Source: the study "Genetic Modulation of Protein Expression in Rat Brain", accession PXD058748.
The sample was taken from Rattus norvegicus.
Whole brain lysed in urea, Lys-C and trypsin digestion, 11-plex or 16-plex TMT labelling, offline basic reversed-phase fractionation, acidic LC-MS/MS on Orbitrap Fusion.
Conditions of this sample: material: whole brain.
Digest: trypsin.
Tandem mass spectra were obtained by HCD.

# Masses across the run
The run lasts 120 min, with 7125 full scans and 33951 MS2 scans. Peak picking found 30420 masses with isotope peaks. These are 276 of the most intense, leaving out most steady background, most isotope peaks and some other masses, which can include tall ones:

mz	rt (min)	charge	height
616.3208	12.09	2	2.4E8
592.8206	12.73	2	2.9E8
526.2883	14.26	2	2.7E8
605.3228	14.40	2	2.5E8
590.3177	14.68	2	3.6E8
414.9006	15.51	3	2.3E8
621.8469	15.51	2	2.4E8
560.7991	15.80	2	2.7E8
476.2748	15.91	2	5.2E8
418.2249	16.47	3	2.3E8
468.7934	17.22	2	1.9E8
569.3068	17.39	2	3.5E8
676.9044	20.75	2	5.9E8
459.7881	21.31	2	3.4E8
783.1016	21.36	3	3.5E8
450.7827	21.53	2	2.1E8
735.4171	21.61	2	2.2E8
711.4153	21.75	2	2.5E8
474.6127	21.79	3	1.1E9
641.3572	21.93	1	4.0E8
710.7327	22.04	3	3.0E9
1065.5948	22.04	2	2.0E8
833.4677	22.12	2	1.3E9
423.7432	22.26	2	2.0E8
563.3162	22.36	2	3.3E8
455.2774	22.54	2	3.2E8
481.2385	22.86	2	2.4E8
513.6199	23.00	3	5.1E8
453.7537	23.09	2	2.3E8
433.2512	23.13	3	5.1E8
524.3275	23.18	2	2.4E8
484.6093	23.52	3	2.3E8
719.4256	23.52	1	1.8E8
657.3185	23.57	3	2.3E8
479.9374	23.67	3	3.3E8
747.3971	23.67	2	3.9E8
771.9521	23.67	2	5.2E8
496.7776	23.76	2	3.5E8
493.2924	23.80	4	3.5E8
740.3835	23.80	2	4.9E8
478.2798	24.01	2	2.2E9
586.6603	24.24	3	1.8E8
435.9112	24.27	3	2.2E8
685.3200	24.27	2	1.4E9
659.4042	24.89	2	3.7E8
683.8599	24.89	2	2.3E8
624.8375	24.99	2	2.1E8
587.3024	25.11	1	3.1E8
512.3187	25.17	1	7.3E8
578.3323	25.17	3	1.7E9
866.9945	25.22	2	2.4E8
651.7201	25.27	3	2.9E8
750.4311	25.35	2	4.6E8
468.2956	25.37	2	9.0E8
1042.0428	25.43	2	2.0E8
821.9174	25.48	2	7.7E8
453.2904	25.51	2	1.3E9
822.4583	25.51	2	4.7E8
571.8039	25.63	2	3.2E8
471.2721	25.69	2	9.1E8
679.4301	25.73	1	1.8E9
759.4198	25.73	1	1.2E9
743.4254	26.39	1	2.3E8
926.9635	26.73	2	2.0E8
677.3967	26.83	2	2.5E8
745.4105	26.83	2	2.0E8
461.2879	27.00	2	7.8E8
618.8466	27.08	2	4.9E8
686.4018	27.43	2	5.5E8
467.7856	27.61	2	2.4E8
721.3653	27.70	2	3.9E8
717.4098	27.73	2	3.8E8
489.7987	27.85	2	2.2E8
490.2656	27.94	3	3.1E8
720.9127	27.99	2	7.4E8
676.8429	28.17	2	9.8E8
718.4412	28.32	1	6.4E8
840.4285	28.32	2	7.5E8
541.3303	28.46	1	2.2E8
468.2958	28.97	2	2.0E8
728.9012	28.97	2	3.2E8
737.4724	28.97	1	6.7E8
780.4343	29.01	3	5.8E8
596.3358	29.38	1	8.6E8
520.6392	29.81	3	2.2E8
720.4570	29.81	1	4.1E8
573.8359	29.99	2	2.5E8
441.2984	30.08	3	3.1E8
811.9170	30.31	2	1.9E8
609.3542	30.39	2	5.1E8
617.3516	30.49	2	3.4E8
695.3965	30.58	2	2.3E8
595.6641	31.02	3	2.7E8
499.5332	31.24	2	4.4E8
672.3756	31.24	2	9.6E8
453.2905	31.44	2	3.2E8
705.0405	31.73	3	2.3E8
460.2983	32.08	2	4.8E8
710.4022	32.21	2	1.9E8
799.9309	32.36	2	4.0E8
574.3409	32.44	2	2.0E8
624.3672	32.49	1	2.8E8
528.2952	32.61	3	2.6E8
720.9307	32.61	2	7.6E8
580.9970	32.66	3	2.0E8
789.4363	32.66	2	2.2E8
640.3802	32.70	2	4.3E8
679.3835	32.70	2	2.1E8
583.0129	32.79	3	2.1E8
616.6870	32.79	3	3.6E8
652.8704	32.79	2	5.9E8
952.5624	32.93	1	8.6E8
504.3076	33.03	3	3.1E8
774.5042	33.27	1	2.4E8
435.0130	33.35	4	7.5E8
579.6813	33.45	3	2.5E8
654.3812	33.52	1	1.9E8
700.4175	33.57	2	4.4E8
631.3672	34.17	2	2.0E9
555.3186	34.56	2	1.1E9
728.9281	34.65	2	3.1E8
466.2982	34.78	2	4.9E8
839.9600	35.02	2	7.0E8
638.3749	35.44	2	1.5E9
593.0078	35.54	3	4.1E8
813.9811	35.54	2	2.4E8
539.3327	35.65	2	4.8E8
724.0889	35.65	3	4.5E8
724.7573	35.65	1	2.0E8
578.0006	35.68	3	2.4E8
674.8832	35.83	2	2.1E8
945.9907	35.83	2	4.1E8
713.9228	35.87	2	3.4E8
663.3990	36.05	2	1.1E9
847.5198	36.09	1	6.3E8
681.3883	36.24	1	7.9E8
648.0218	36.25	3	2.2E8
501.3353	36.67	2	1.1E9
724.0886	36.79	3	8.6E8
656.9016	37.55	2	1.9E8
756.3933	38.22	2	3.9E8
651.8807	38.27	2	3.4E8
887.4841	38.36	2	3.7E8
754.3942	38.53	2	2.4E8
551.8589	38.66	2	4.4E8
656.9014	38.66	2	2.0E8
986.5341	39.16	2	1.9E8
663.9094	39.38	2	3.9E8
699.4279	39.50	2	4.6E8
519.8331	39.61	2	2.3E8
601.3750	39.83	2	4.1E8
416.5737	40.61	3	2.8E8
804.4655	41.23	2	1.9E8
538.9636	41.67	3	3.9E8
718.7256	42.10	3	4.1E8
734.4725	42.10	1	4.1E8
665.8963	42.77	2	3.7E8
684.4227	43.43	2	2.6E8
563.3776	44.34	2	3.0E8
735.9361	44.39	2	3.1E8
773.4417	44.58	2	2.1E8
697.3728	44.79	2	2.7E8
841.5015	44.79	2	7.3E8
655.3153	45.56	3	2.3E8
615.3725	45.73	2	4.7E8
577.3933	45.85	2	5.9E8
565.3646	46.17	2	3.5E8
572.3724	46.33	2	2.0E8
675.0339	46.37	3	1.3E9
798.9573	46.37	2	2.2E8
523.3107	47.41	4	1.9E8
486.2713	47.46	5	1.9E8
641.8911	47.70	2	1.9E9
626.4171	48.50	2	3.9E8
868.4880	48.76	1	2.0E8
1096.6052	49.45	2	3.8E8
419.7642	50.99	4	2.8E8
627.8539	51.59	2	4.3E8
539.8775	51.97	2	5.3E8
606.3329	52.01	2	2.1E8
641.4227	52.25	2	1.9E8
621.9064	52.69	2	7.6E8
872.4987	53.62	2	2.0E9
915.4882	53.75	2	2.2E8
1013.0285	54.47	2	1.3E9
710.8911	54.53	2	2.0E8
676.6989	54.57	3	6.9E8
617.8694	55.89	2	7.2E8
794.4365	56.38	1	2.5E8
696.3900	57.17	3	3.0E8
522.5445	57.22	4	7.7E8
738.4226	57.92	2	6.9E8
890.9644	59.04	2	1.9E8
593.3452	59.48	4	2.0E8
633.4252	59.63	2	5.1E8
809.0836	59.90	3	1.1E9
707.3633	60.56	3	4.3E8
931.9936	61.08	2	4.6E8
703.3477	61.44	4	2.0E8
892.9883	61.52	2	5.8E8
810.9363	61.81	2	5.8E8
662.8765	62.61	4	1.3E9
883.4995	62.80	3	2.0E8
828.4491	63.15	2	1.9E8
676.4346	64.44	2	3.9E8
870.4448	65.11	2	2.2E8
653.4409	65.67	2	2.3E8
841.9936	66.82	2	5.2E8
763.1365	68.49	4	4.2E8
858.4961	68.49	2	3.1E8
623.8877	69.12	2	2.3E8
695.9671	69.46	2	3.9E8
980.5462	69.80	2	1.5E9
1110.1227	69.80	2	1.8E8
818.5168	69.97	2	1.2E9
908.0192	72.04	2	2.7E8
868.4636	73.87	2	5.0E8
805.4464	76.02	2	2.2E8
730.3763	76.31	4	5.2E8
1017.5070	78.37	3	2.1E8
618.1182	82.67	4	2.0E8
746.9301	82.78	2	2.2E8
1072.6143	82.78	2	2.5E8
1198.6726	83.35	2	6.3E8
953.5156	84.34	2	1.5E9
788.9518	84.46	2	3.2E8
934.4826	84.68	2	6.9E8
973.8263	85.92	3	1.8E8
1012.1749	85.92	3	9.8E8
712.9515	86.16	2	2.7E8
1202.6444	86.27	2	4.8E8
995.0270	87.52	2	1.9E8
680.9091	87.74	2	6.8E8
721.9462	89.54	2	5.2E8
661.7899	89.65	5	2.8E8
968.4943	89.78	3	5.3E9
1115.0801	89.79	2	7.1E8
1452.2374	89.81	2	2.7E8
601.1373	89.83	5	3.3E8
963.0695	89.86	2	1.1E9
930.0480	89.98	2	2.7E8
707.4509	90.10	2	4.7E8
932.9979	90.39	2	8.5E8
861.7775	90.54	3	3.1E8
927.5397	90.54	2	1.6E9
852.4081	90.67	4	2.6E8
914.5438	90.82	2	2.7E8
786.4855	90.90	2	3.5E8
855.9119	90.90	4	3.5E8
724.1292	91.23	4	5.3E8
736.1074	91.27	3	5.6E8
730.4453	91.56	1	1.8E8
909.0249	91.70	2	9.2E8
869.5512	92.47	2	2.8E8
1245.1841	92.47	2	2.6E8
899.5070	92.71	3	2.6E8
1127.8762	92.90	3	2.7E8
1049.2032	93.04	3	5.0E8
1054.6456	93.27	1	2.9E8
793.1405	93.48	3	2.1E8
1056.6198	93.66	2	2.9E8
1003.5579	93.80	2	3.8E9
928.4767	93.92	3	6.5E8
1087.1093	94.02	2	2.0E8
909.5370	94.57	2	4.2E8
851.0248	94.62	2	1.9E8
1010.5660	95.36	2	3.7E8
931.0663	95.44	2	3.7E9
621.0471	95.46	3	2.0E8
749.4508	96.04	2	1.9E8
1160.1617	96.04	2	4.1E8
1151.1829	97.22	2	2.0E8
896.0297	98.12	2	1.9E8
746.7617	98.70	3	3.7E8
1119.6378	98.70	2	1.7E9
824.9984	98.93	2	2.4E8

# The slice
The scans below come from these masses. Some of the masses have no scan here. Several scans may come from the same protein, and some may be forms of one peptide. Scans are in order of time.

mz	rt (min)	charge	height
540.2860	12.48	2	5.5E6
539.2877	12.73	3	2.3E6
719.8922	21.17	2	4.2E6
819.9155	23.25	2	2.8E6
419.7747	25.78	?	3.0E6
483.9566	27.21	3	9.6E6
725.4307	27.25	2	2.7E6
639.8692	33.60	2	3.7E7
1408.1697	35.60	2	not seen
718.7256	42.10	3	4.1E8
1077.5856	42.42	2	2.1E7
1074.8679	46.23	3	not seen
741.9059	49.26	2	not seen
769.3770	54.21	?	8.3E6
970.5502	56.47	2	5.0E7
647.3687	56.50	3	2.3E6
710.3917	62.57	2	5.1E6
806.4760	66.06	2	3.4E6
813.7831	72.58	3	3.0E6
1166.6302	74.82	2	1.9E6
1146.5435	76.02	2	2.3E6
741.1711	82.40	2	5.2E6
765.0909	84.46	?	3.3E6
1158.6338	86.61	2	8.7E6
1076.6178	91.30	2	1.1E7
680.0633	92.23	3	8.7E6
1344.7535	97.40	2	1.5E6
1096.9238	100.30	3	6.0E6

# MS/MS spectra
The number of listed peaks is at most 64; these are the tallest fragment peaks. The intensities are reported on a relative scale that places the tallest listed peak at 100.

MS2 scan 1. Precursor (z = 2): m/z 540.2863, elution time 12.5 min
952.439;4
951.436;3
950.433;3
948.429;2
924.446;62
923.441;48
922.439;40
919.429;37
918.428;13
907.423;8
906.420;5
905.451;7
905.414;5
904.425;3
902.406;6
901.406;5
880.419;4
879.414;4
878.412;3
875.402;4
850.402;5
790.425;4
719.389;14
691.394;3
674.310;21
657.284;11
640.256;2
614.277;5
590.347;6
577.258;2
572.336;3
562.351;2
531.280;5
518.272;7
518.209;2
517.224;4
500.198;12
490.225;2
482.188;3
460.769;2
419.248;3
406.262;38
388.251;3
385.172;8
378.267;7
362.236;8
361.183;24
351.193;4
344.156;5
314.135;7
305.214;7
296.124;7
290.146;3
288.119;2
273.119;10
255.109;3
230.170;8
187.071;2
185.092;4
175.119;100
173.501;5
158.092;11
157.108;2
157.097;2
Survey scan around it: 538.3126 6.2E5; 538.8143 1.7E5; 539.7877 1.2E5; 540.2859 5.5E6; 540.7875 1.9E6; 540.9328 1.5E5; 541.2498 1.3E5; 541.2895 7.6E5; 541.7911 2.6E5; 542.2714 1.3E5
Peaks accounted for: 157.097 = internal PS-CO | 157.108 = y1-H2O | 158.092 = y1-NH3 | 175.119 = y1 | 185.092 = internal PS | 187.071 = internal AD | 273.119 = y2-NH3 | 288.119 = internal SEA | 290.146 = y2 | 296.124 = internal PSE-H2O | 305.214 = whole tag | 314.135 = internal PSE | 344.156 = y3-NH3 | 361.183 = y3 | 378.267 = a1 | 385.172 = internal PSEA | 406.262 = b1 | 490.225 = y4 | 500.198 = internal PSEAD | 531.280 = prec-H2O++ | 562.351 = a3 | 572.336 = b3-H2O | 577.258 = y5 | 590.347 = b3 | 657.284 = y6-NH3 | 674.310 = y6 | 691.394 = a4 | 719.389 = b4 | 790.425 = b5 | 905.451 = b6
Top candidate: [+304.2071]-TPSEADR
Probability: 0.99
Protein: Protein numb homolog (Numb, Q2LC84)

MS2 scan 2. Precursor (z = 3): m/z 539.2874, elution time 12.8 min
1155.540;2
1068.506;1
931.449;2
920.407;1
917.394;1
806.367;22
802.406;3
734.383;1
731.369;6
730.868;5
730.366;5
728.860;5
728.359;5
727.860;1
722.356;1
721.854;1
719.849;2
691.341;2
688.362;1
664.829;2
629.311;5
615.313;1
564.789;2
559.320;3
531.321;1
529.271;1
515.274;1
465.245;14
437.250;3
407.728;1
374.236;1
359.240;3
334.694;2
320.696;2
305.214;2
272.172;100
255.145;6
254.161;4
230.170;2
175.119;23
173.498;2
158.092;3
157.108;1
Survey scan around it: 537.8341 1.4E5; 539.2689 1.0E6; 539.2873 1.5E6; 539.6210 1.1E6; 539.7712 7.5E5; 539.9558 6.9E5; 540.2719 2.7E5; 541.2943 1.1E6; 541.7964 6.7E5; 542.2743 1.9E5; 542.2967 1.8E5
Peaks accounted for: 157.108 = y1-H2O | 158.092 = y1-NH3 | 175.119 = y1 | 305.214 = whole tag | 334.694 = b3-NH3++ | 359.240 = y3 | 407.728 = b4++ | 529.271 = b6++ | 531.321 = b2-NH3 | 559.320 = y5 | 564.789 = b7++ | 629.311 = b8++ | 664.829 = b9++ | 688.362 = y6 | 802.406 = y7 | 931.449 = y8 | 1068.506 = y9 | 1155.540 = y10
Top candidate: [+304.2071]-RSHENEAEALR
Probability: 0.99
Protein: Unconventional myosin-Va (Myo5a, Q9QYF3)

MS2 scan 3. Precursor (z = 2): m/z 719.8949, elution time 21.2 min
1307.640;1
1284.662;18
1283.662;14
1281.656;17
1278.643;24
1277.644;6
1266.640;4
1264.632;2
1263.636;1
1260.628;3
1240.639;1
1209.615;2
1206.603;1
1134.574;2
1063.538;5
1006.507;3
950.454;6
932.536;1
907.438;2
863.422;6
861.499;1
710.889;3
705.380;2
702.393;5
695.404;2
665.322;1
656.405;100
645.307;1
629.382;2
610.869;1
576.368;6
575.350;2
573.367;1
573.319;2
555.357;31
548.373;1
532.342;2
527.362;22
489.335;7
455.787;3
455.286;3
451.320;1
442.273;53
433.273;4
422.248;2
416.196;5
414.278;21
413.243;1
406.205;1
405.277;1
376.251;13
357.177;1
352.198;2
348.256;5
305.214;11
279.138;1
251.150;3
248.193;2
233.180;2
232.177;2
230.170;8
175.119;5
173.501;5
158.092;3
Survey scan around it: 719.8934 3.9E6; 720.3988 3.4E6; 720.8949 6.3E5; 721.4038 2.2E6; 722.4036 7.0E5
Peaks accounted for: 158.092 = y1-NH3 | 175.119 = y1 | 305.214 = whole tag | 348.256 = a1 | 376.251 = b1 | 406.205 = y4 | 489.335 = b2 | 548.373 = a3 | 576.368 = b3 | 665.322 = y7 | 710.889 = prec-H2O++ | 861.499 = b6 | 863.422 = y9 | 932.536 = b7 | 950.454 = y10 | 1063.538 = y11
Top candidate: [+304.2071]-AISPTSATSSGR
Probability: 0.90
Protein: Unconventional myosin-Va (Myo5a, Q9QYF3)

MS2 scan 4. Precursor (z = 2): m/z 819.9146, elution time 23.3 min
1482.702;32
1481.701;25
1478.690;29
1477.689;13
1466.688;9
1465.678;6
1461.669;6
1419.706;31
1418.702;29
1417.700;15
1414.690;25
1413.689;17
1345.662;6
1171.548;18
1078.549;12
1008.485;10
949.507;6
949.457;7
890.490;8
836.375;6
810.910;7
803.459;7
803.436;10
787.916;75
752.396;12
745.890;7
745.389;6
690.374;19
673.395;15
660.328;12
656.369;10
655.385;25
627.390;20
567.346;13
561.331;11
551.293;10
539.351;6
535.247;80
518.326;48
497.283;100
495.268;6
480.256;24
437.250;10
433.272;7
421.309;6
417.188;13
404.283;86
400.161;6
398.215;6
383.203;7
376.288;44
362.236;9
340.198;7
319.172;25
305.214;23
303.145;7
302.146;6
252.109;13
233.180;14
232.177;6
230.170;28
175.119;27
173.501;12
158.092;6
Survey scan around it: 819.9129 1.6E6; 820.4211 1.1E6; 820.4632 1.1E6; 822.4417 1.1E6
Peaks accounted for: 158.092 = y1-NH3 | 175.119 = y1 | 302.146 = y3-NH3 | 305.214 = whole tag | 319.172 = y3 | 362.236 = b1 | 433.272 = b2 | 535.247 = y5 | 561.331 = b3 | 690.374 = b4 | 803.459 = b5 | 810.910 = prec-H2O++ | 836.375 = y8 | 890.490 = b6 | 949.457 = y9
Top candidate: [+304.2071]-GAQEISVDSEGSR
Probability: 0.99
Protein: Biorientation of chromosomes in cell division 1-like 1 (Bod1l1, M0RC54)

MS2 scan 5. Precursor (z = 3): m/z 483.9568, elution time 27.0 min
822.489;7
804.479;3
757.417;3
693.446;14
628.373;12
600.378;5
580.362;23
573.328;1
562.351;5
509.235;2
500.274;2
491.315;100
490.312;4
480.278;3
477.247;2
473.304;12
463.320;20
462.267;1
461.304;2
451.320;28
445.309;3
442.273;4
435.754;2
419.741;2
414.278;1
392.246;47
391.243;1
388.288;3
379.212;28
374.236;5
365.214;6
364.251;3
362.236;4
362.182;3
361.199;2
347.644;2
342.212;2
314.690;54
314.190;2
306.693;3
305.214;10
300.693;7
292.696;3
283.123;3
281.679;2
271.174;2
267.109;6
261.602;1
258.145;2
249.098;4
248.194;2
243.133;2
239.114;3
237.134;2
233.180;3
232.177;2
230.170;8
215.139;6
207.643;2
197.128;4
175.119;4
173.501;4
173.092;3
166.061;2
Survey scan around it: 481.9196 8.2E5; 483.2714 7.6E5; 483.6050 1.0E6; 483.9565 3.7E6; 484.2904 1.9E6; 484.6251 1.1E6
Peaks accounted for: 215.139 = internal EL-CO | 237.134 = internal VH | 239.114 = internal HE-CO | 243.133 = internal EL | 249.098 = internal HE-H2O | 267.109 = internal HE | 281.679 = y2-H2O++ | 305.214 = whole tag | 314.690 = b3++ | 364.251 = a1 | 379.212 = b4++ | 392.246 = b1 | 435.754 = b5++ | 451.320 = y1 | 463.320 = a2 | 473.304 = b2-H2O | 480.278 = y5++ | 491.315 = b2 | 500.274 = b6++ | 509.235 = internal HELE | 562.351 = y2-H2O | 580.362 = y2 | 600.378 = a3 | 628.373 = b3 | 693.446 = y3 | 757.417 = b4 | 804.479 = y4-H2O | 822.489 = y4
Top candidate: [+304.2071]-SVHELEK[+304.2071]
Probability: 0.99
Protein: Myosin-9 (Myh9, Q62812)

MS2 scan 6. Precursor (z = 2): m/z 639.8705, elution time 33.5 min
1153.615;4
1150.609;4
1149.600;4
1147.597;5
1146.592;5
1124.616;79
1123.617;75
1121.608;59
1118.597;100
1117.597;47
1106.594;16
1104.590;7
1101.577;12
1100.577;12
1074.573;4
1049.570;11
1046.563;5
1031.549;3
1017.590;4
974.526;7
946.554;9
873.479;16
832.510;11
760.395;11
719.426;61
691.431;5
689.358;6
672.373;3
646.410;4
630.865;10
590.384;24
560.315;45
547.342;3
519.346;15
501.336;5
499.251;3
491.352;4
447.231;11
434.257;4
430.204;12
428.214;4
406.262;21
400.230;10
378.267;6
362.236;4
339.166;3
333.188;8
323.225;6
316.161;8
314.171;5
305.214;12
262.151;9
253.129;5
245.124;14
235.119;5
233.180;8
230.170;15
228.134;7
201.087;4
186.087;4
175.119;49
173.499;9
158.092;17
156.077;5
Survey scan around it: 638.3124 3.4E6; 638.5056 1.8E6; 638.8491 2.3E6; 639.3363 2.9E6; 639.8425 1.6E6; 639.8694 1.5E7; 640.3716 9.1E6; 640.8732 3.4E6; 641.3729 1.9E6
Peaks accounted for: 158.092 = y1-NH3 | 175.119 = y1 | 245.124 = y2-NH3 | 262.151 = y2 | 305.214 = whole tag | 314.171 = internal LAE | 316.161 = y3-NH3 | 333.188 = y3 | 378.267 = a1 | 406.262 = b1 | 428.214 = internal AEIN | 430.204 = y4-NH3 | 447.231 = y4 | 491.352 = a2 | 501.336 = b2-H2O | 519.346 = b2 | 560.315 = y5 | 590.384 = b3 | 630.865 = prec-H2O++ | 689.358 = y6 | 691.431 = a4 | 719.426 = b4 | 760.395 = y7 | 832.510 = b5 | 873.479 = y8 | 946.554 = b6 | 1017.590 = b7
Top candidate: [+304.2071]-TLAEINASR
Probability: 0.99
Protein: Cytoplasmic dynein 1 intermediate chain 2 (Dync1i2, Q62871)

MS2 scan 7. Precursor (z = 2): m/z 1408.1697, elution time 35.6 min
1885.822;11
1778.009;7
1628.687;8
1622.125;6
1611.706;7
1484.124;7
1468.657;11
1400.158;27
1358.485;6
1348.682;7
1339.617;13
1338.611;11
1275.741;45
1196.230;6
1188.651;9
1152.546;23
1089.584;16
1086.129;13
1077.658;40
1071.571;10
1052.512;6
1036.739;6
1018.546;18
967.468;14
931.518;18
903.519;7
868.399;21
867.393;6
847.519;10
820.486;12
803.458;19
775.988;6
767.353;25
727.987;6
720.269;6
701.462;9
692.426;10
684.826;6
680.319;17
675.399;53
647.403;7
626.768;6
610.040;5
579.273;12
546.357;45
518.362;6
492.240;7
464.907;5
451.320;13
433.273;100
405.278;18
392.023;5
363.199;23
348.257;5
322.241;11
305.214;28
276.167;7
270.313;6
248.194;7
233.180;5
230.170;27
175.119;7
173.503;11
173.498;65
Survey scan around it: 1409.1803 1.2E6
Peaks accounted for: 175.119 = y1 | 276.167 = y2 | 305.214 = whole tag | 363.199 = y3 | 405.278 = a1 | 433.273 = b1 | 492.240 = y4 | 518.362 = a2 | 546.357 = b2 | 579.273 = y5 | 647.403 = a3 | 675.399 = b3 | 680.319 = y6 | 767.353 = y7 | 803.458 = b4 | 868.399 = y8 | 903.519 = a5 | 931.518 = b5 | 967.468 = y9 | 1018.546 = b6 | 1071.571 = b7-H2O | 1089.584 = b7 | 1152.546 = y11 | 1188.651 = b8 | 1338.611 = y13 | 1339.617 = y13 iso1 | 1348.682 = b9
Top candidate: [+304.2071]-QLEQQSAVC[+57.0215]EGEGQVTSTSESTR
Probability: 0.99
Protein: non-specific serine/threonine protein kinase (Slk, A6JHQ8)

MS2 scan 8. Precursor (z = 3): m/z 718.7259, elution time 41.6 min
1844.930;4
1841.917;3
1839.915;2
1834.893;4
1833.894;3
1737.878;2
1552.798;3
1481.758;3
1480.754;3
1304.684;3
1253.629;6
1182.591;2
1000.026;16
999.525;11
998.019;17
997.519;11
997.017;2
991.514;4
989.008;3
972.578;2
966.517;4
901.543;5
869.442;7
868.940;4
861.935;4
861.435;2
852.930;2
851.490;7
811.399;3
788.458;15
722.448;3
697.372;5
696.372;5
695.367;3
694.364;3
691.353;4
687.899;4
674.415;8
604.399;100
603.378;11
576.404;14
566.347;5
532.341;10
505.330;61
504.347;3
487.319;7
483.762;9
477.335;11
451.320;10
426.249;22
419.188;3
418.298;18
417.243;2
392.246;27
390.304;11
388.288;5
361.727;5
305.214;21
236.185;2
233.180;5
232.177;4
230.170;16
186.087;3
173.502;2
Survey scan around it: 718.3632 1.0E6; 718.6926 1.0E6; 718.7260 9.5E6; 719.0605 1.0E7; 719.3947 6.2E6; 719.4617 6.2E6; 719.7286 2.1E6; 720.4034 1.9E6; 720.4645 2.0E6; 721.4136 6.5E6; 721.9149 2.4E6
Peaks accounted for: 305.214 = whole tag | 361.727 = y3++ | 390.304 = a1 | 417.243 = y4-H2O++ | 418.298 = b1 | 426.249 = y4++ | 451.320 = y1 | 483.762 = y5++ | 504.347 = a2 | 532.341 = b2 | 566.347 = y2 | 603.378 = b3 | 674.415 = b4 | 722.448 = y3 | 788.458 = b5 | 851.490 = y4 | 868.940 = y13++ | 869.442 = y13++ iso1 | 901.543 = b6 | 966.517 = y5 | 972.578 = b7 | 1182.591 = y7 | 1253.629 = y8 | 1480.754 = y10 | 1481.758 = y10 iso1
Top candidate: [+304.2071]-INAANIATDDERDK[+304.2071]
Probability: 0.99
Protein: Sodium/potassium-transporting ATPase subunit beta-2 (Atp1b2, P13638)

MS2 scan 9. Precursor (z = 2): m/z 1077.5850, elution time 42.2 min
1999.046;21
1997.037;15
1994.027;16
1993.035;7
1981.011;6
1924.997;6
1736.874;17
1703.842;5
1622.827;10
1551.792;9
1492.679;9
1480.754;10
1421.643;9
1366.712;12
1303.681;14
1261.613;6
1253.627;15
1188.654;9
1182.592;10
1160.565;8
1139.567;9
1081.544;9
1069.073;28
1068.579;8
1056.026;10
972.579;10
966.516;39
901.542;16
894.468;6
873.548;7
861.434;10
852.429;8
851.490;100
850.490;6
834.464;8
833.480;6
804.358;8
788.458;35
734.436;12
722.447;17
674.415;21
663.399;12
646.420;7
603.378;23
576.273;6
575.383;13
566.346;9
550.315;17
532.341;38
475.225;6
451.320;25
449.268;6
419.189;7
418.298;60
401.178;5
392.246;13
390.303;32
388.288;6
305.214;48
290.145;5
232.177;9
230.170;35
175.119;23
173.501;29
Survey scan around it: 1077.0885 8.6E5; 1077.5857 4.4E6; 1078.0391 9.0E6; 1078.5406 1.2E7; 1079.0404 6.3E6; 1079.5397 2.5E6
Same neutral mass as scan 8, at another charge. The peaks in common include scan 8's y1, y2, y3, y4, y5, y7, y8 and y10.
Peaks accounted for: 305.214 = whole tag | 390.303 = a1 | 401.178 = internal DER | 418.298 = b1 | 451.320 = y1 | 532.341 = b2 | 566.346 = y2 | 575.383 = a3 | 603.378 = b3 | 646.420 = a4 | 674.415 = b4 | 722.447 = y3 | 788.458 = b5 | 833.480 = y4-H2O | 834.464 = y4-NH3 | 851.490 = y4 | 852.429 = b13++ | 873.548 = a6 | 901.542 = b6 | 966.516 = y5 | 972.579 = b7 | 1068.579 = prec-H2O++ | 1069.073 = prec-NH3++ | 1081.544 = y6 | 1182.592 = y7 | 1188.654 = b9 | 1253.627 = y8 | 1303.681 = b10 | 1366.712 = y9 | 1480.754 = y10 | 1551.792 = y11 | 1622.827 = y12 | 1703.842 = b13 | 1736.874 = y13
Top candidate: [+304.2071]-INAANIATDDERDK[+304.2071]
Probability: 0.99
Protein: Sodium/potassium-transporting ATPase subunit beta-2 (Atp1b2, P13638)

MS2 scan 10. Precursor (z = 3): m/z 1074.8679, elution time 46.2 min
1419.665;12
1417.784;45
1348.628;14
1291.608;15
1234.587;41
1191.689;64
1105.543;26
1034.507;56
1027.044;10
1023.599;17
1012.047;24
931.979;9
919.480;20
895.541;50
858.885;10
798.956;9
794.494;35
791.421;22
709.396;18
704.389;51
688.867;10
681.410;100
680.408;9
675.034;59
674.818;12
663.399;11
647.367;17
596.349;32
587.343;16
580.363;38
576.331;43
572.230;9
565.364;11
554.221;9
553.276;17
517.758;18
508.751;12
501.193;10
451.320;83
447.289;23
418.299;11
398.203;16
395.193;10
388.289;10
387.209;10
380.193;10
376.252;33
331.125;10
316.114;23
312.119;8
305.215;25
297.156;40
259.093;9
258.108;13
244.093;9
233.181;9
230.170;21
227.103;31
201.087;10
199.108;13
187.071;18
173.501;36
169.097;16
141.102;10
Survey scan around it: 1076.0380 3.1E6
Peaks accounted for: 141.102 = internal AP-CO | 169.097 = internal AP | 187.071 = internal DA | 199.108 = internal PE-CO | 201.087 = internal AE | 227.103 = internal PE | 244.093 = internal QD | 258.108 = internal EQ | 259.093 = internal EE | 297.156 = internal PAQ | 305.215 = whole tag | 316.114 = internal DAE | 331.125 = internal SQD | 376.252 = b1 | 395.193 = internal APEP | 398.203 = internal PAQT | 447.289 = b2 | 451.320 = y1 | 576.331 = b3 | 580.363 = y2 | 587.343 = y8-H2O++ | 596.349 = y8++ | 663.399 = y3-H2O | 681.410 = y3 | 704.389 = b4 | 709.396 = y10++ | 791.421 = b5 | 794.494 = y4 | 895.541 = y5 | 919.480 = b6 | 1023.599 = y6 | 1034.507 = b7 | 1105.543 = b8 | 1191.689 = y8 | 1234.587 = b9 | 1291.608 = b10 | 1348.628 = b11 | 1417.784 = y10 | 1419.665 = b12
Top candidate: [+304.2071]-AAEQSQDAEGGAGEEAPEPAQTLTEK[+304.2071]
Probability: 0.99
Protein: non-specific serine/threonine protein kinase (Slk, A6JHQ8)

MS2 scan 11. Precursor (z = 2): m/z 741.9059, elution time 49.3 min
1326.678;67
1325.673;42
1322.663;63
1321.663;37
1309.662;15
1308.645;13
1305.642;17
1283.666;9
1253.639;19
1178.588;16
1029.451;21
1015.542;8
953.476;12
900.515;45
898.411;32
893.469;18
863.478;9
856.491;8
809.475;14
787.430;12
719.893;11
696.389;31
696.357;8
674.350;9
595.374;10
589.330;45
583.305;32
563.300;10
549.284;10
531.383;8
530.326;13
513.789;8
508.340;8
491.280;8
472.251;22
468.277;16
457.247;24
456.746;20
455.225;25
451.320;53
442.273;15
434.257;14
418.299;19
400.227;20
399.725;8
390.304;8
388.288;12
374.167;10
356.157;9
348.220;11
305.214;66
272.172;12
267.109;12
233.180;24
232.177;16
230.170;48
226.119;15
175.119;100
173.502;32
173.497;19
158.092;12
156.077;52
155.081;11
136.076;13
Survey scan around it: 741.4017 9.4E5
Peaks accounted for: 136.076 = immonium Y | 158.092 = y1-NH3 | 175.119 = y1 | 305.214 = whole tag | 455.225 = y4-NH3 | 468.277 = b1 | 472.251 = y4 | 583.305 = b2 | 674.350 = y6 | 696.389 = b3 | 787.430 = y7 | 809.475 = b4 | 900.515 = y8 | 1015.542 = y9
Top candidate: [+304.2071]-YDIITTPAER
Probability: 0.99
Protein: Family with sequence similarity 174, member B (Fam174b, A0ABK0LPV2)

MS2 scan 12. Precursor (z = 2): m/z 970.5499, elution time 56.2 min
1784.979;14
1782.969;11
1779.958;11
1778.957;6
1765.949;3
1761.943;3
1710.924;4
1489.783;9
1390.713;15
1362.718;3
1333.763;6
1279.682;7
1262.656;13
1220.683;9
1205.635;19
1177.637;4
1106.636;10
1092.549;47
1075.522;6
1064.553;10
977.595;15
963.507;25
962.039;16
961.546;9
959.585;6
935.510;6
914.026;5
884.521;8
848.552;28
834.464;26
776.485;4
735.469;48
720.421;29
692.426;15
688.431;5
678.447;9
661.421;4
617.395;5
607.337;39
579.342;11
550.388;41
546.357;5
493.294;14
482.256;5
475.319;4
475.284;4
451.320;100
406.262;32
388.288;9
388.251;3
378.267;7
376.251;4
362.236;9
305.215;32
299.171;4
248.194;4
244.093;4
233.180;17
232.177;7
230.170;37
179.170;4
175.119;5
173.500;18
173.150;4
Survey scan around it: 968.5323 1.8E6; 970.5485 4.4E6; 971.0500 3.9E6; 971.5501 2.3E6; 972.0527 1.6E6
Peaks accounted for: 244.093 = internal NE | 299.171 = internal LGQ | 305.215 = whole tag | 378.267 = a1 | 406.262 = b1 | 451.320 = y1 | 475.284 = b2-H2O | 493.294 = b2 | 550.388 = y2 | 579.342 = a3 | 607.337 = b3 | 661.421 = y3-NH3 | 678.447 = y3 | 692.426 = a4 | 720.421 = b4 | 735.469 = y4 | 834.464 = b5 | 848.552 = y5 | 935.510 = a6 | 959.585 = y6-H2O | 961.546 = prec-H2O++ | 962.039 = prec-NH3++ | 963.507 = b6 | 977.595 = y6 | 1064.553 = a7 | 1075.522 = b7-NH3 | 1092.549 = b7 | 1106.636 = y7 | 1177.637 = a8 | 1205.635 = b8 | 1220.683 = y8 | 1262.656 = b9 | 1333.763 = y9 | 1362.718 = a10 | 1390.713 = b10 | 1489.783 = b11
Top candidate: [+304.2071]-TSNLNEELGQVK[+304.2071]
Probability: 0.99
Protein: Phospholipid-transporting ATPase (Atp8a1, A6JDA0)

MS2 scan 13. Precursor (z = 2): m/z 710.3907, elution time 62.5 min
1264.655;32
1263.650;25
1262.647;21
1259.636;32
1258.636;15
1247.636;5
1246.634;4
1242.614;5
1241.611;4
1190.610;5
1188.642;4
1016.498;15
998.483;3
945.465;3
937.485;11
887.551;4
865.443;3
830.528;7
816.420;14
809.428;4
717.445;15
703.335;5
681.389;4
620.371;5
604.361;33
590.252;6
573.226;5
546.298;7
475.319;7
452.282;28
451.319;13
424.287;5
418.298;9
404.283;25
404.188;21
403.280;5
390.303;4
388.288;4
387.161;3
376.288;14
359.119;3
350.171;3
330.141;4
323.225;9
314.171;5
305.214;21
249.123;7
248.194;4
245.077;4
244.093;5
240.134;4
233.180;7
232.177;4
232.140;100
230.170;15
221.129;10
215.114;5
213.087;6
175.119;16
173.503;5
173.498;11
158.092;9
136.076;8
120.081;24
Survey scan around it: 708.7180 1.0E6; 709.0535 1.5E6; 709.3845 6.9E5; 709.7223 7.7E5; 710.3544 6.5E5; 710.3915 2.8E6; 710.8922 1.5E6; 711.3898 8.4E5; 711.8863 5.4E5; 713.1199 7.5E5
Peaks accounted for: 158.092 = y1-NH3 | 175.119 = y1 | 215.114 = y2-NH3 | 232.140 = y2 | 244.093 = internal GEG | 305.214 = whole tag | 314.171 = internal AEL | 330.141 = y3-NH3 | 359.119 = internal GEGD | 376.288 = a1 | 387.161 = y4-NH3 | 404.188 = y4 | 404.283 = b1 | 475.319 = b2 | 573.226 = y6-NH3 | 590.252 = y6 | 604.361 = b3 | 703.335 = y7 | 717.445 = b4 | 816.420 = y8 | 830.528 = b5 | 887.551 = b6 | 945.465 = y9 | 998.483 = y10-H2O | 1016.498 = y10 | 1188.642 = b9
Top candidate: [+304.2071]-VAELLGEGDGR
Probability: 0.99
Protein: Kinesin light chain 4 (Klc4, Q5PQM2)

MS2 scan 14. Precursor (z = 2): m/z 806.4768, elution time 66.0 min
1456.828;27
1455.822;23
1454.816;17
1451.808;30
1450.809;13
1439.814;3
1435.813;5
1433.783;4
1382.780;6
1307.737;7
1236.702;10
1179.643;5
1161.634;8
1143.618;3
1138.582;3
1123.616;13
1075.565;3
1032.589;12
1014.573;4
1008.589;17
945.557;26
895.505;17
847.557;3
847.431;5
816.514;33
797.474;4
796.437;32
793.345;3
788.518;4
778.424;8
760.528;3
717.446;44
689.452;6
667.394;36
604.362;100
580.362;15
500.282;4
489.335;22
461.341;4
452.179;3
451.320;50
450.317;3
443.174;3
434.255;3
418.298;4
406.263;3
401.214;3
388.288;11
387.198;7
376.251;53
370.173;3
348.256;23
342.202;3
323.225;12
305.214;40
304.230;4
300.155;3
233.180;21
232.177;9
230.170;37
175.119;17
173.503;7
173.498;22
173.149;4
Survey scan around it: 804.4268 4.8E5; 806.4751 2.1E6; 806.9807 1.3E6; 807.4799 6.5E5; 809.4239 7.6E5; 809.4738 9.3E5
Peaks accounted for: 305.214 = whole tag | 342.202 = internal LDI | 348.256 = a1 | 376.251 = b1 | 451.320 = y1 | 461.341 = a2 | 489.335 = b2 | 580.362 = y2 | 604.362 = b3 | 667.394 = y3 | 689.452 = a4 | 717.446 = b4 | 778.424 = y4-H2O | 788.518 = a5 | 796.437 = y4 | 797.474 = prec-H2O++ | 816.514 = b5 | 895.505 = y5 | 945.557 = b6 | 1008.589 = y6 | 1014.573 = b7-H2O | 1032.589 = b7 | 1123.616 = y7 | 1143.618 = b8-H2O | 1161.634 = b8 | 1236.702 = y8
Top candidate: [+304.2071]-ALDIVESEK[+304.2071]
Probability: 0.99
Protein: Exportin-5 (Xpo5, A0A8I6AKL8)

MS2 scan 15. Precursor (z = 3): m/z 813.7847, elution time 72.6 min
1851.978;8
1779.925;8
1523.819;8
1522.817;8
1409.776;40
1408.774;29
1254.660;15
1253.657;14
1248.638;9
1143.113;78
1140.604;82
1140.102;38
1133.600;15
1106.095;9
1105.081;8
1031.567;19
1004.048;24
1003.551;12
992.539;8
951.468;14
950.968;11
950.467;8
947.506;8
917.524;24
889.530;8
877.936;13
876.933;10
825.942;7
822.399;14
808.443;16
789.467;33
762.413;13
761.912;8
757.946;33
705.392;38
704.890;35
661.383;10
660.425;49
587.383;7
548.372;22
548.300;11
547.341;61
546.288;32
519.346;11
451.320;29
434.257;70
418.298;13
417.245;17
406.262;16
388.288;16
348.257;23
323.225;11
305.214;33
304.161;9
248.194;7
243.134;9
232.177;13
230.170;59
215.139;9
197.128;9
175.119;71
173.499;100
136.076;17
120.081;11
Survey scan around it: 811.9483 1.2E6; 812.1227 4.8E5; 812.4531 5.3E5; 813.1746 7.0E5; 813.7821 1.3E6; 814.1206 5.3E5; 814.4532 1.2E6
Peaks accounted for: 120.081 = immonium F | 175.119 = y1 | 304.161 = y2 | 305.214 = whole tag | 406.262 = a1 | 417.245 = y3 | 434.257 = b1 | 519.346 = a2 | 546.288 = y4 | 547.341 = b2 | 587.383 = internal PGK[+304.2071] | 660.425 = b3 | 704.890 = y9++ | 705.392 = y9++ iso1 | 761.912 = y10++ | 762.413 = y10++ iso1 | 789.467 = b4 | 822.399 = y6 | 825.942 = y11++ | 889.530 = a5 | 917.524 = b5 | 992.539 = internal PGK[+304.2071]FEE | 1003.551 = y14++ | 1004.048 = y14++ iso1 | 1031.567 = b6 | 1408.774 = y9 | 1409.776 = y9 iso1 | 1522.817 = y10 | 1523.819 = y10 iso1 | 1779.925 = y12
Top candidate: [+304.2071]-ELLEQNPGK[+304.2071]FEELER
Probability: 0.99
Protein: TBC1 domain family, member 10b (Predicted) (Tbc1d10b, A6I9M3)

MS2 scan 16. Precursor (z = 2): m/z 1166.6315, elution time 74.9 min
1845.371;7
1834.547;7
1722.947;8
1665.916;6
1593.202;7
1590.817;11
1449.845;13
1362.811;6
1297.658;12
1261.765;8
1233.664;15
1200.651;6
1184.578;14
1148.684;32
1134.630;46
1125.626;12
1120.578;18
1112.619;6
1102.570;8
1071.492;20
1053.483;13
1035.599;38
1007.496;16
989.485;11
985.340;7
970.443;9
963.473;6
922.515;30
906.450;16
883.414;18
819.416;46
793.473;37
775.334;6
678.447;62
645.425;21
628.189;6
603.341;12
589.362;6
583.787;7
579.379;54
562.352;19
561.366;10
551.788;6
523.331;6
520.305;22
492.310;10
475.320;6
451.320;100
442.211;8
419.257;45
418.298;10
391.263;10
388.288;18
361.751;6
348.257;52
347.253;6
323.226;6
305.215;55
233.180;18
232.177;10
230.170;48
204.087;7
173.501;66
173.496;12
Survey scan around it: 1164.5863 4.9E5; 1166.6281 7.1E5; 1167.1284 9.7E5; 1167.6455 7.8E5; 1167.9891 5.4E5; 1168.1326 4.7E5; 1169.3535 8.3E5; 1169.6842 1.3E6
Peaks accounted for: 305.215 = whole tag | 391.263 = a1 | 419.257 = b1 | 451.320 = y1 | 492.310 = a2 | 520.305 = b2 | 561.366 = y2-H2O | 562.352 = y2-NH3 | 579.379 = y2 | 603.341 = b3-CH4SO | 678.447 = y3 | 793.473 = y4 | 819.416 = b5-CH4SO | 883.414 = b5 | 906.450 = b6-CH4SO | 922.515 = y5 | 970.443 = b6 | 1007.496 = b7-CH4SO | 1035.599 = y6 | 1053.483 = b7-H2O | 1071.492 = b7 | 1120.578 = b8-CH4SO | 1134.630 = prec-CH4SO++ | 1148.684 = y7 | 1184.578 = b8 | 1233.664 = b9-CH4SO | 1261.765 = y8 | 1297.658 = b9 | 1362.811 = y9 | 1449.845 = y10 | 1590.817 = b12-CH4SO | 1665.916 = y12
Top candidate: [+304.2071]-NTM[+15.9949]TDSTILLEDVQK[+304.2071]
Probability: 0.99
Protein: Unconventional myosin-Va (Myo5a, Q9QYF3)

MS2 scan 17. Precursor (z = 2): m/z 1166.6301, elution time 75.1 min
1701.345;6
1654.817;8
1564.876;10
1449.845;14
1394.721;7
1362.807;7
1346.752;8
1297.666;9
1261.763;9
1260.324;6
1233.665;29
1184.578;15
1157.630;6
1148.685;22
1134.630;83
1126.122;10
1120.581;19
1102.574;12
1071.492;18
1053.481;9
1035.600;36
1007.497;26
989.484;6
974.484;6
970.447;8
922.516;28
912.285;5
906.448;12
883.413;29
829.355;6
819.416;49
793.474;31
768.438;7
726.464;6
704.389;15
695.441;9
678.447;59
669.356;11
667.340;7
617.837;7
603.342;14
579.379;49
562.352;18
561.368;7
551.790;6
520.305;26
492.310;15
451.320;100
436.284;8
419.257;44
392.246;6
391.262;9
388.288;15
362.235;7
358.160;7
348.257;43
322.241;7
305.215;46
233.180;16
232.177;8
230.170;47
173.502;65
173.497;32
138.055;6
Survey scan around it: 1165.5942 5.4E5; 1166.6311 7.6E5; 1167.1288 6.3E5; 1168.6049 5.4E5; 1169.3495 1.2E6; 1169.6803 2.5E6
Same precursor as scan 16 and at about the same time. Shared peaks include scan 16's y3, y4, y5, y6, y7, y8, y9 and y10.
Peaks accounted for: 305.215 = whole tag | 358.160 = internal LED | 391.262 = a1 | 419.257 = b1 | 451.320 = y1 | 492.310 = a2 | 520.305 = b2 | 561.368 = y2-H2O | 562.352 = y2-NH3 | 579.379 = y2 | 603.342 = b3-CH4SO | 667.340 = b3 | 678.447 = y3 | 704.389 = b4-CH4SO | 793.474 = y4 | 819.416 = b5-CH4SO | 883.413 = b5 | 906.448 = b6-CH4SO | 922.516 = y5 | 970.447 = b6 | 1007.497 = b7-CH4SO | 1035.600 = y6 | 1053.481 = b7-H2O | 1071.492 = b7 | 1120.581 = b8-CH4SO | 1134.630 = prec-CH4SO++ | 1148.685 = y7 | 1157.630 = prec-H2O++ | 1184.578 = b8 | 1233.665 = b9-CH4SO | 1261.763 = y8 | 1297.666 = b9 | 1346.752 = b10-CH4SO | 1362.807 = y9 | 1449.845 = y10 | 1564.876 = y11 | 1654.817 = b12
Top candidate: [+304.2071]-NTM[+15.9949]TDSTILLEDVQK[+304.2071]
Probability: 0.99
Protein: Unconventional myosin-Va (Myo5a, Q9QYF3)

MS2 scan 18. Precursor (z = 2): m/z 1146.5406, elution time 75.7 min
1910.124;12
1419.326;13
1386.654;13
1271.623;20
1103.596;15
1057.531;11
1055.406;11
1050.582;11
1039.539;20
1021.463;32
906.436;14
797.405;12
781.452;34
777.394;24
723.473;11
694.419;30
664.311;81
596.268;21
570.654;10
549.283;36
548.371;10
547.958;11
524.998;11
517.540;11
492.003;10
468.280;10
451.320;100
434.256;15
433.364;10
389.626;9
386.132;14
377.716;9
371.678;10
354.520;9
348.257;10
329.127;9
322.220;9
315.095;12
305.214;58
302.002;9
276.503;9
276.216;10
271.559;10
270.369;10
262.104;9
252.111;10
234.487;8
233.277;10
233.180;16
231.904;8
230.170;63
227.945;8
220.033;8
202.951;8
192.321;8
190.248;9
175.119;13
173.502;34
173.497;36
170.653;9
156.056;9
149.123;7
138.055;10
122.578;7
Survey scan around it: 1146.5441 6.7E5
Peaks accounted for: 305.214 = whole tag | 434.256 = b1 | 451.320 = y1 | 549.283 = b2 | 664.311 = b3 | 694.419 = y3 | 777.394 = b4 | 781.452 = y4 | 906.436 = b5 | 1021.463 = b6 | 1039.539 = y6 | 1271.623 = y8 | 1386.654 = y9
Top candidate: [+304.2071]-EDDIEDTMEESGWK[+304.2071]
Probability: 0.99
Protein: Transmembrane 9 superfamily member 4 (Tm9sf4, Q4KLL4)

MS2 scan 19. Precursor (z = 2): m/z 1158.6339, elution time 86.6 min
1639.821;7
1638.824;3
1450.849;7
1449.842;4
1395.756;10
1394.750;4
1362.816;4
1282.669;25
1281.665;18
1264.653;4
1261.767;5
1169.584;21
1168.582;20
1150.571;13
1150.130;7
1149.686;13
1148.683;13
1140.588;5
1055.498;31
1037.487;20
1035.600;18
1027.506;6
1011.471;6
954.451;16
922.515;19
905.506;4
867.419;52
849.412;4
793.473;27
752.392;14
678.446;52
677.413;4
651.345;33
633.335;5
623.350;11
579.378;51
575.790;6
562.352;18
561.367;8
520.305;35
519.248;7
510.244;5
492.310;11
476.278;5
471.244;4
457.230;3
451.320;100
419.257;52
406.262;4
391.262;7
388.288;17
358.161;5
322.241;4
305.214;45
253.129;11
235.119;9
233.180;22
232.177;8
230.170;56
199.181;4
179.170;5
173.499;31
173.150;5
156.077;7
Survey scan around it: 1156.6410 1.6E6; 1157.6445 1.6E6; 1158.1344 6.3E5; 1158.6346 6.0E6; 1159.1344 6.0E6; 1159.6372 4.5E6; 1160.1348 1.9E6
Relative to scan 17, the neutral mass is about 15.99 Da lighter. Shared peaks include scan 17's y3, y4, y5, y6, y7, y8, y9 and y10. Moved by the same mass: that scan's b3 to 651.345, b5 to 867.419, b6 to 954.451, b7 to 1055.498, b8 to 1168.582.
Peaks accounted for: 305.214 = whole tag | 358.161 = internal LED | 391.262 = a1 | 419.257 = b1 | 451.320 = y1 | 457.230 = internal LEDV | 471.244 = internal LLED | 492.310 = a2 | 520.305 = b2 | 561.367 = y2-H2O | 562.352 = y2-NH3 | 579.378 = y2 | 623.350 = a3 | 633.335 = b3-H2O | 651.345 = b3 | 678.446 = y3 | 752.392 = b4 | 793.473 = y4 | 849.412 = b5-H2O | 867.419 = b5 | 922.515 = y5 | 954.451 = b6 | 1027.506 = a7 | 1035.600 = y6 | 1037.487 = b7-H2O | 1055.498 = b7 | 1140.588 = a8 | 1148.683 = y7 | 1149.686 = y7 iso1 | 1150.130 = prec-NH3++ | 1150.571 = b8-H2O | 1168.582 = b8 | 1169.584 = b8 iso1 | 1261.767 = y8 | 1281.665 = b9 | 1282.669 = b9 iso1 | 1362.816 = y9 | 1394.750 = b10 | 1449.842 = y10 | 1450.849 = y10 iso1 | 1638.824 = b12 | 1639.821 = b12 iso1
Top candidate: [+304.2071]-NTMTDSTILLEDVQK[+304.2071]
Probability: 0.99
Protein: Unconventional myosin-Va (Myo5a, Q9QYF3)

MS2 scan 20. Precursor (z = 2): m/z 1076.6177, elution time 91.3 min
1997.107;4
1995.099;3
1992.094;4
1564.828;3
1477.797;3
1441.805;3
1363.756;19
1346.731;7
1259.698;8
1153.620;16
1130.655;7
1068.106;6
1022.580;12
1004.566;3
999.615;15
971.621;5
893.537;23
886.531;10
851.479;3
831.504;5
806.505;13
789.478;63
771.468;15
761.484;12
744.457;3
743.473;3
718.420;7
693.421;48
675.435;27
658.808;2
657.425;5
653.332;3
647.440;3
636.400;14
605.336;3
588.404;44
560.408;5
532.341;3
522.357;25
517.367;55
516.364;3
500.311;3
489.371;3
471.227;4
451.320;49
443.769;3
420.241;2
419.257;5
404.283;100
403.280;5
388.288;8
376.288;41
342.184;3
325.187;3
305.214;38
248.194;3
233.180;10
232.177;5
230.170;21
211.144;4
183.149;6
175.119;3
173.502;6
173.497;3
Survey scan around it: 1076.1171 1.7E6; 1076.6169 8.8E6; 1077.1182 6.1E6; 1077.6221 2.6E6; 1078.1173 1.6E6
Peaks accounted for: 183.149 = internal PI-CO | 211.144 = internal PI | 305.214 = whole tag | 325.187 = internal NPI | 342.184 = internal PIM | 376.288 = a1 | 404.283 = b1 | 451.320 = y1 | 471.227 = internal PIME | 489.371 = a2 | 517.367 = b2 | 522.357 = y2 | 560.408 = a3 | 588.404 = b3 | 636.400 = y3 | 647.440 = a4 | 657.425 = b4-H2O | 675.435 = b4 | 693.421 = y4 | 761.484 = a5 | 771.468 = b5-H2O | 789.478 = b5 | 806.505 = y5 | 886.531 = b6 | 893.537 = y6 | 971.621 = a7 | 999.615 = b7 | 1004.566 = y7-H2O | 1022.580 = y7 | 1068.106 = prec-NH3++ | 1130.655 = b8 | 1153.620 = y8 | 1259.698 = b9 | 1346.731 = b10 | 1363.756 = y10 | 1441.805 = b11-H2O | 1477.797 = y11 | 1564.828 = y12
Top candidate: [+304.2071]-VLASNPIMESIGNAK[+304.2071]
Probability: 0.99
Protein: Unconventional myosin-Va (Myo5a, Q9QYF3)

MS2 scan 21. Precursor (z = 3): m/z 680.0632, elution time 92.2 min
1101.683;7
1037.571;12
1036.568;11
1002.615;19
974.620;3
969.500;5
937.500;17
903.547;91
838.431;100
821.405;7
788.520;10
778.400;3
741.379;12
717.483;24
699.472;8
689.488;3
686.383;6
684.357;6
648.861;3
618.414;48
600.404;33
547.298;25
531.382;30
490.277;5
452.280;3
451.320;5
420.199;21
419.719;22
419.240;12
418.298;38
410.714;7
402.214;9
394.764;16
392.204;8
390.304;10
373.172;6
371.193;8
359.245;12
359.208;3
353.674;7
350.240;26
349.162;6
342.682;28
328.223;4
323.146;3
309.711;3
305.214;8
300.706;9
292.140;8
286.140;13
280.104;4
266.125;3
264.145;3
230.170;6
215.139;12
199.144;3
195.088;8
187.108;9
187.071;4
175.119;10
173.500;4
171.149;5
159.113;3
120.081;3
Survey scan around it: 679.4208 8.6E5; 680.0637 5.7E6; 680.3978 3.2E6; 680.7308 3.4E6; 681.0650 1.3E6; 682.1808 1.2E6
Peaks accounted for: 120.081 = immonium F | 159.113 = internal SV-CO | 171.149 = internal VV-CO | 175.119 = y1 | 187.071 = internal AD | 187.108 = internal SV | 195.088 = internal GH | 199.144 = internal VV | 266.125 = internal HGA | 286.140 = internal VAD | 292.140 = internal PGH | 305.214 = whole tag | 323.146 = internal GHGA | 342.682 = y6++ | 349.162 = internal PGHG | 371.193 = y7++ | 373.172 = internal SVAD | 390.304 = a1 | 402.214 = y3-NH3 | 418.298 = b1 | 419.240 = y3 | 419.719 = y8++ | 420.199 = internal PGHGA | 490.277 = y4 | 531.382 = b2 | 547.298 = y5 | 600.404 = b3-H2O | 618.414 = b3 | 684.357 = y6 | 689.488 = a4 | 699.472 = b4-H2O | 717.483 = b4 | 741.379 = y7 | 788.520 = b5 | 821.405 = y8-NH3 | 838.431 = y8 | 903.547 = b6 | 937.500 = y9 | 974.620 = a7 | 1002.615 = b7 | 1036.568 = y10 | 1037.571 = y10 iso1 | 1101.683 = b8
Top candidate: [+304.2071]-ILSVADVVVPGHGAPFR
Probability: 0.99
Protein: Metallo-beta-lactamase domain-containing protein 1 (Mblac1, Q6AYD1)

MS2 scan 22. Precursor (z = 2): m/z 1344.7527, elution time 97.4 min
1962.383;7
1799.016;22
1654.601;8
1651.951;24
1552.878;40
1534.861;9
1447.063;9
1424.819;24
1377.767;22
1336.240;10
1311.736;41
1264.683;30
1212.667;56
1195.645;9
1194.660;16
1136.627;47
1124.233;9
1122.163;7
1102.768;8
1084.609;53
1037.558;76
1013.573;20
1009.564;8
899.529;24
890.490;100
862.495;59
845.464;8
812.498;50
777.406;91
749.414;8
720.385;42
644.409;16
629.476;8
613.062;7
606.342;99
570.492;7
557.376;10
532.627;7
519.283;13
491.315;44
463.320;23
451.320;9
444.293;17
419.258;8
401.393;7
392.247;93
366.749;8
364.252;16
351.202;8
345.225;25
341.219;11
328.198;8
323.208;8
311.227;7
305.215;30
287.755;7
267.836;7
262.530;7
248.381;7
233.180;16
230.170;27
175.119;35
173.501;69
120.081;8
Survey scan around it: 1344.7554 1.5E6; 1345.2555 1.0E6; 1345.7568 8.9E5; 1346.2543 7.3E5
Peaks accounted for: 120.081 = immonium F | 175.119 = y1 | 305.215 = whole tag | 328.198 = y3-NH3 | 341.219 = internal VQL | 345.225 = y3 | 364.252 = a1 | 392.247 = b1 | 444.293 = y4 | 463.320 = a2 | 491.315 = b2 | 557.376 = y5 | 606.342 = b3 | 644.409 = y6 | 720.385 = b4 | 749.414 = a5 | 777.406 = b5 | 812.498 = y8 | 862.495 = a6 | 890.490 = b6 | 899.529 = y9 | 1009.564 = a7 | 1013.573 = y10 | 1037.558 = b7 | 1084.609 = y11 | 1136.627 = b8 | 1194.660 = y12-H2O | 1195.645 = y12-NH3 | 1212.667 = y12 | 1264.683 = b9 | 1311.736 = y13 | 1336.240 = prec-NH3++ | 1377.767 = b10 | 1424.819 = y14 | 1534.861 = y15-H2O | 1552.878 = y15 | 1651.951 = y16 | 1799.016 = y17
Top candidate: [+304.2071]-SVDNGIFVQLVQANSPASLVGLR
Probability: 0.99
Protein: Syntenin-1 (Sdcbp, Q9JI92)

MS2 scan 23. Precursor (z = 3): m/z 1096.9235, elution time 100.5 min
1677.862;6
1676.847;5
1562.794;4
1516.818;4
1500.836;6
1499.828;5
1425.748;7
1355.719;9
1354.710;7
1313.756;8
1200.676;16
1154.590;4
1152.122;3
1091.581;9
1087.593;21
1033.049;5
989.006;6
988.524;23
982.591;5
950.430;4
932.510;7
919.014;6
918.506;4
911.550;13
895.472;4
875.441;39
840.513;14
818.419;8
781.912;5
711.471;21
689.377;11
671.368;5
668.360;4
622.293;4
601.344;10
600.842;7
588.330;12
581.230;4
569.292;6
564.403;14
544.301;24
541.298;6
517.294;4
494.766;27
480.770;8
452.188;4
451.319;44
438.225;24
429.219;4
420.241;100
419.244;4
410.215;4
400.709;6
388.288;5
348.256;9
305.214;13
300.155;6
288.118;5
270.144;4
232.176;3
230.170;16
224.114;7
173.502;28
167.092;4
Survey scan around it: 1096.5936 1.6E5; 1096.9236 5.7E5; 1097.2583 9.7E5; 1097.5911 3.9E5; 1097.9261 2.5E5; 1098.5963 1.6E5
Peaks accounted for: 270.144 = internal PAT | 288.118 = internal TEG | 300.155 = internal EGI | 305.214 = whole tag | 420.241 = b1 | 451.319 = y1 | 517.294 = b2 | 564.403 = y2 | 569.292 = internal PATEGI | 588.330 = b3 | 671.368 = b4-H2O | 689.377 = b4 | 711.471 = y3 | 781.912 = y11++ | 818.419 = b5 | 840.513 = y4 | 875.441 = b6 | 895.472 = y14++ | 911.550 = y5 | 932.510 = b16++ | 982.591 = y6 | 988.524 = b7 | 1087.593 = b8 | 1200.676 = b9 | 1313.756 = b10 | 1354.710 = y9 | 1355.719 = y9 iso1 | 1425.748 = y10 | 1499.828 = b12 | 1500.836 = b12 iso1 | 1676.847 = y13 | 1677.862 = y13 iso1
Top candidate: [+304.2071]-DPATEGIVLIGEIGGHAEENAAEFLK[+304.2071]
Probability: 0.99
Protein: Succinate--CoA ligase [ADP/GDP-forming] subunit alpha, mitochondrial (Suclg1, P13086)

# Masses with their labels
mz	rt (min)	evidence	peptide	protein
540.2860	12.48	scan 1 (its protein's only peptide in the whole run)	[+304.2071]-TPSEADR	Numb (rests on one peptide)
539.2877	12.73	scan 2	[+304.2071]-RSHENEAEALR	Myo5a
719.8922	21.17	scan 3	[+304.2071]-AISPTSATSSGR	Myo5a
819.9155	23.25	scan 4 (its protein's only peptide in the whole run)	[+304.2071]-GAQEISVDSEGSR	Bod1l1 (rests on one peptide)
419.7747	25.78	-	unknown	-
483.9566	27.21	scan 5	[+304.2071]-SVHELEK[+304.2071]	Myh9
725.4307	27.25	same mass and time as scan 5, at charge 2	[+304.2071]-SVHELEK[+304.2071]	Myh9
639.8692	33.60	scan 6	[+304.2071]-TLAEINASR	Dync1i2
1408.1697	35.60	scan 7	[+304.2071]-QLEQQSAVC[+57.0215]EGEGQVTSTSESTR	Slk
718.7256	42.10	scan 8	[+304.2071]-INAANIATDDERDK[+304.2071]	Atp1b2
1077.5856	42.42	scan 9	[+304.2071]-INAANIATDDERDK[+304.2071]	Atp1b2
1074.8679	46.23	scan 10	[+304.2071]-AAEQSQDAEGGAGEEAPEPAQTLTEK[+304.2071]	Slk
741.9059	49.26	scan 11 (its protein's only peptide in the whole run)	[+304.2071]-YDIITTPAER	Fam174b (rests on one peptide)
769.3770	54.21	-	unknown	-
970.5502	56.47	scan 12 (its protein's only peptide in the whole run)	[+304.2071]-TSNLNEELGQVK[+304.2071]	Atp8a1 (rests on one peptide)
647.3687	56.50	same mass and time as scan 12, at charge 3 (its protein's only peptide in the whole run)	[+304.2071]-TSNLNEELGQVK[+304.2071]	Atp8a1 (rests on one peptide)
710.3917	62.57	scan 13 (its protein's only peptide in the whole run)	[+304.2071]-VAELLGEGDGR	Klc4 (rests on one peptide)
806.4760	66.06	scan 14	[+304.2071]-ALDIVESEK[+304.2071]	Xpo5
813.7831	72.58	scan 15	[+304.2071]-ELLEQNPGK[+304.2071]FEELER	Tbc1d10b
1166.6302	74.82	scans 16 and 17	[+304.2071]-NTM[+15.9949]TDSTILLEDVQK[+304.2071]	Myo5a
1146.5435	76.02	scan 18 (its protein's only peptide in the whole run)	[+304.2071]-EDDIEDTMEESGWK[+304.2071]	Tm9sf4 (rests on one peptide)
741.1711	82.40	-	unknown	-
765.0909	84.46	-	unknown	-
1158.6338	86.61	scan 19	[+304.2071]-NTMTDSTILLEDVQK[+304.2071]	Myo5a
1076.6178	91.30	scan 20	[+304.2071]-VLASNPIMESIGNAK[+304.2071]	Myo5a
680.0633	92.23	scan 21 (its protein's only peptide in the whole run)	[+304.2071]-ILSVADVVVPGHGAPFR	Mblac1 (rests on one peptide)
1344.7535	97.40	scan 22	[+304.2071]-SVDNGIFVQLVQANSPASLVGLR	Sdcbp
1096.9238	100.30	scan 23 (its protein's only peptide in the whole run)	[+304.2071]-DPATEGIVLIGEIGGHAEENAAEFLK[+304.2071]	Suclg1 (rests on one peptide)

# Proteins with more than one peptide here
- Scans 2, 3, 16, 17, 19 and 20: 4 peptides of Unconventional myosin-Va (Myo5a, Q9QYF3). These scans cover residues 196-210, 598-609, 1287-1301 and 1331-1341 of its 1828 residues.
- Scans 7 and 10: 2 peptides of non-specific serine/threonine protein kinase (Slk, A6JHQ8). These scans cover residues 559-584 and 608-630 of its 1234 residues.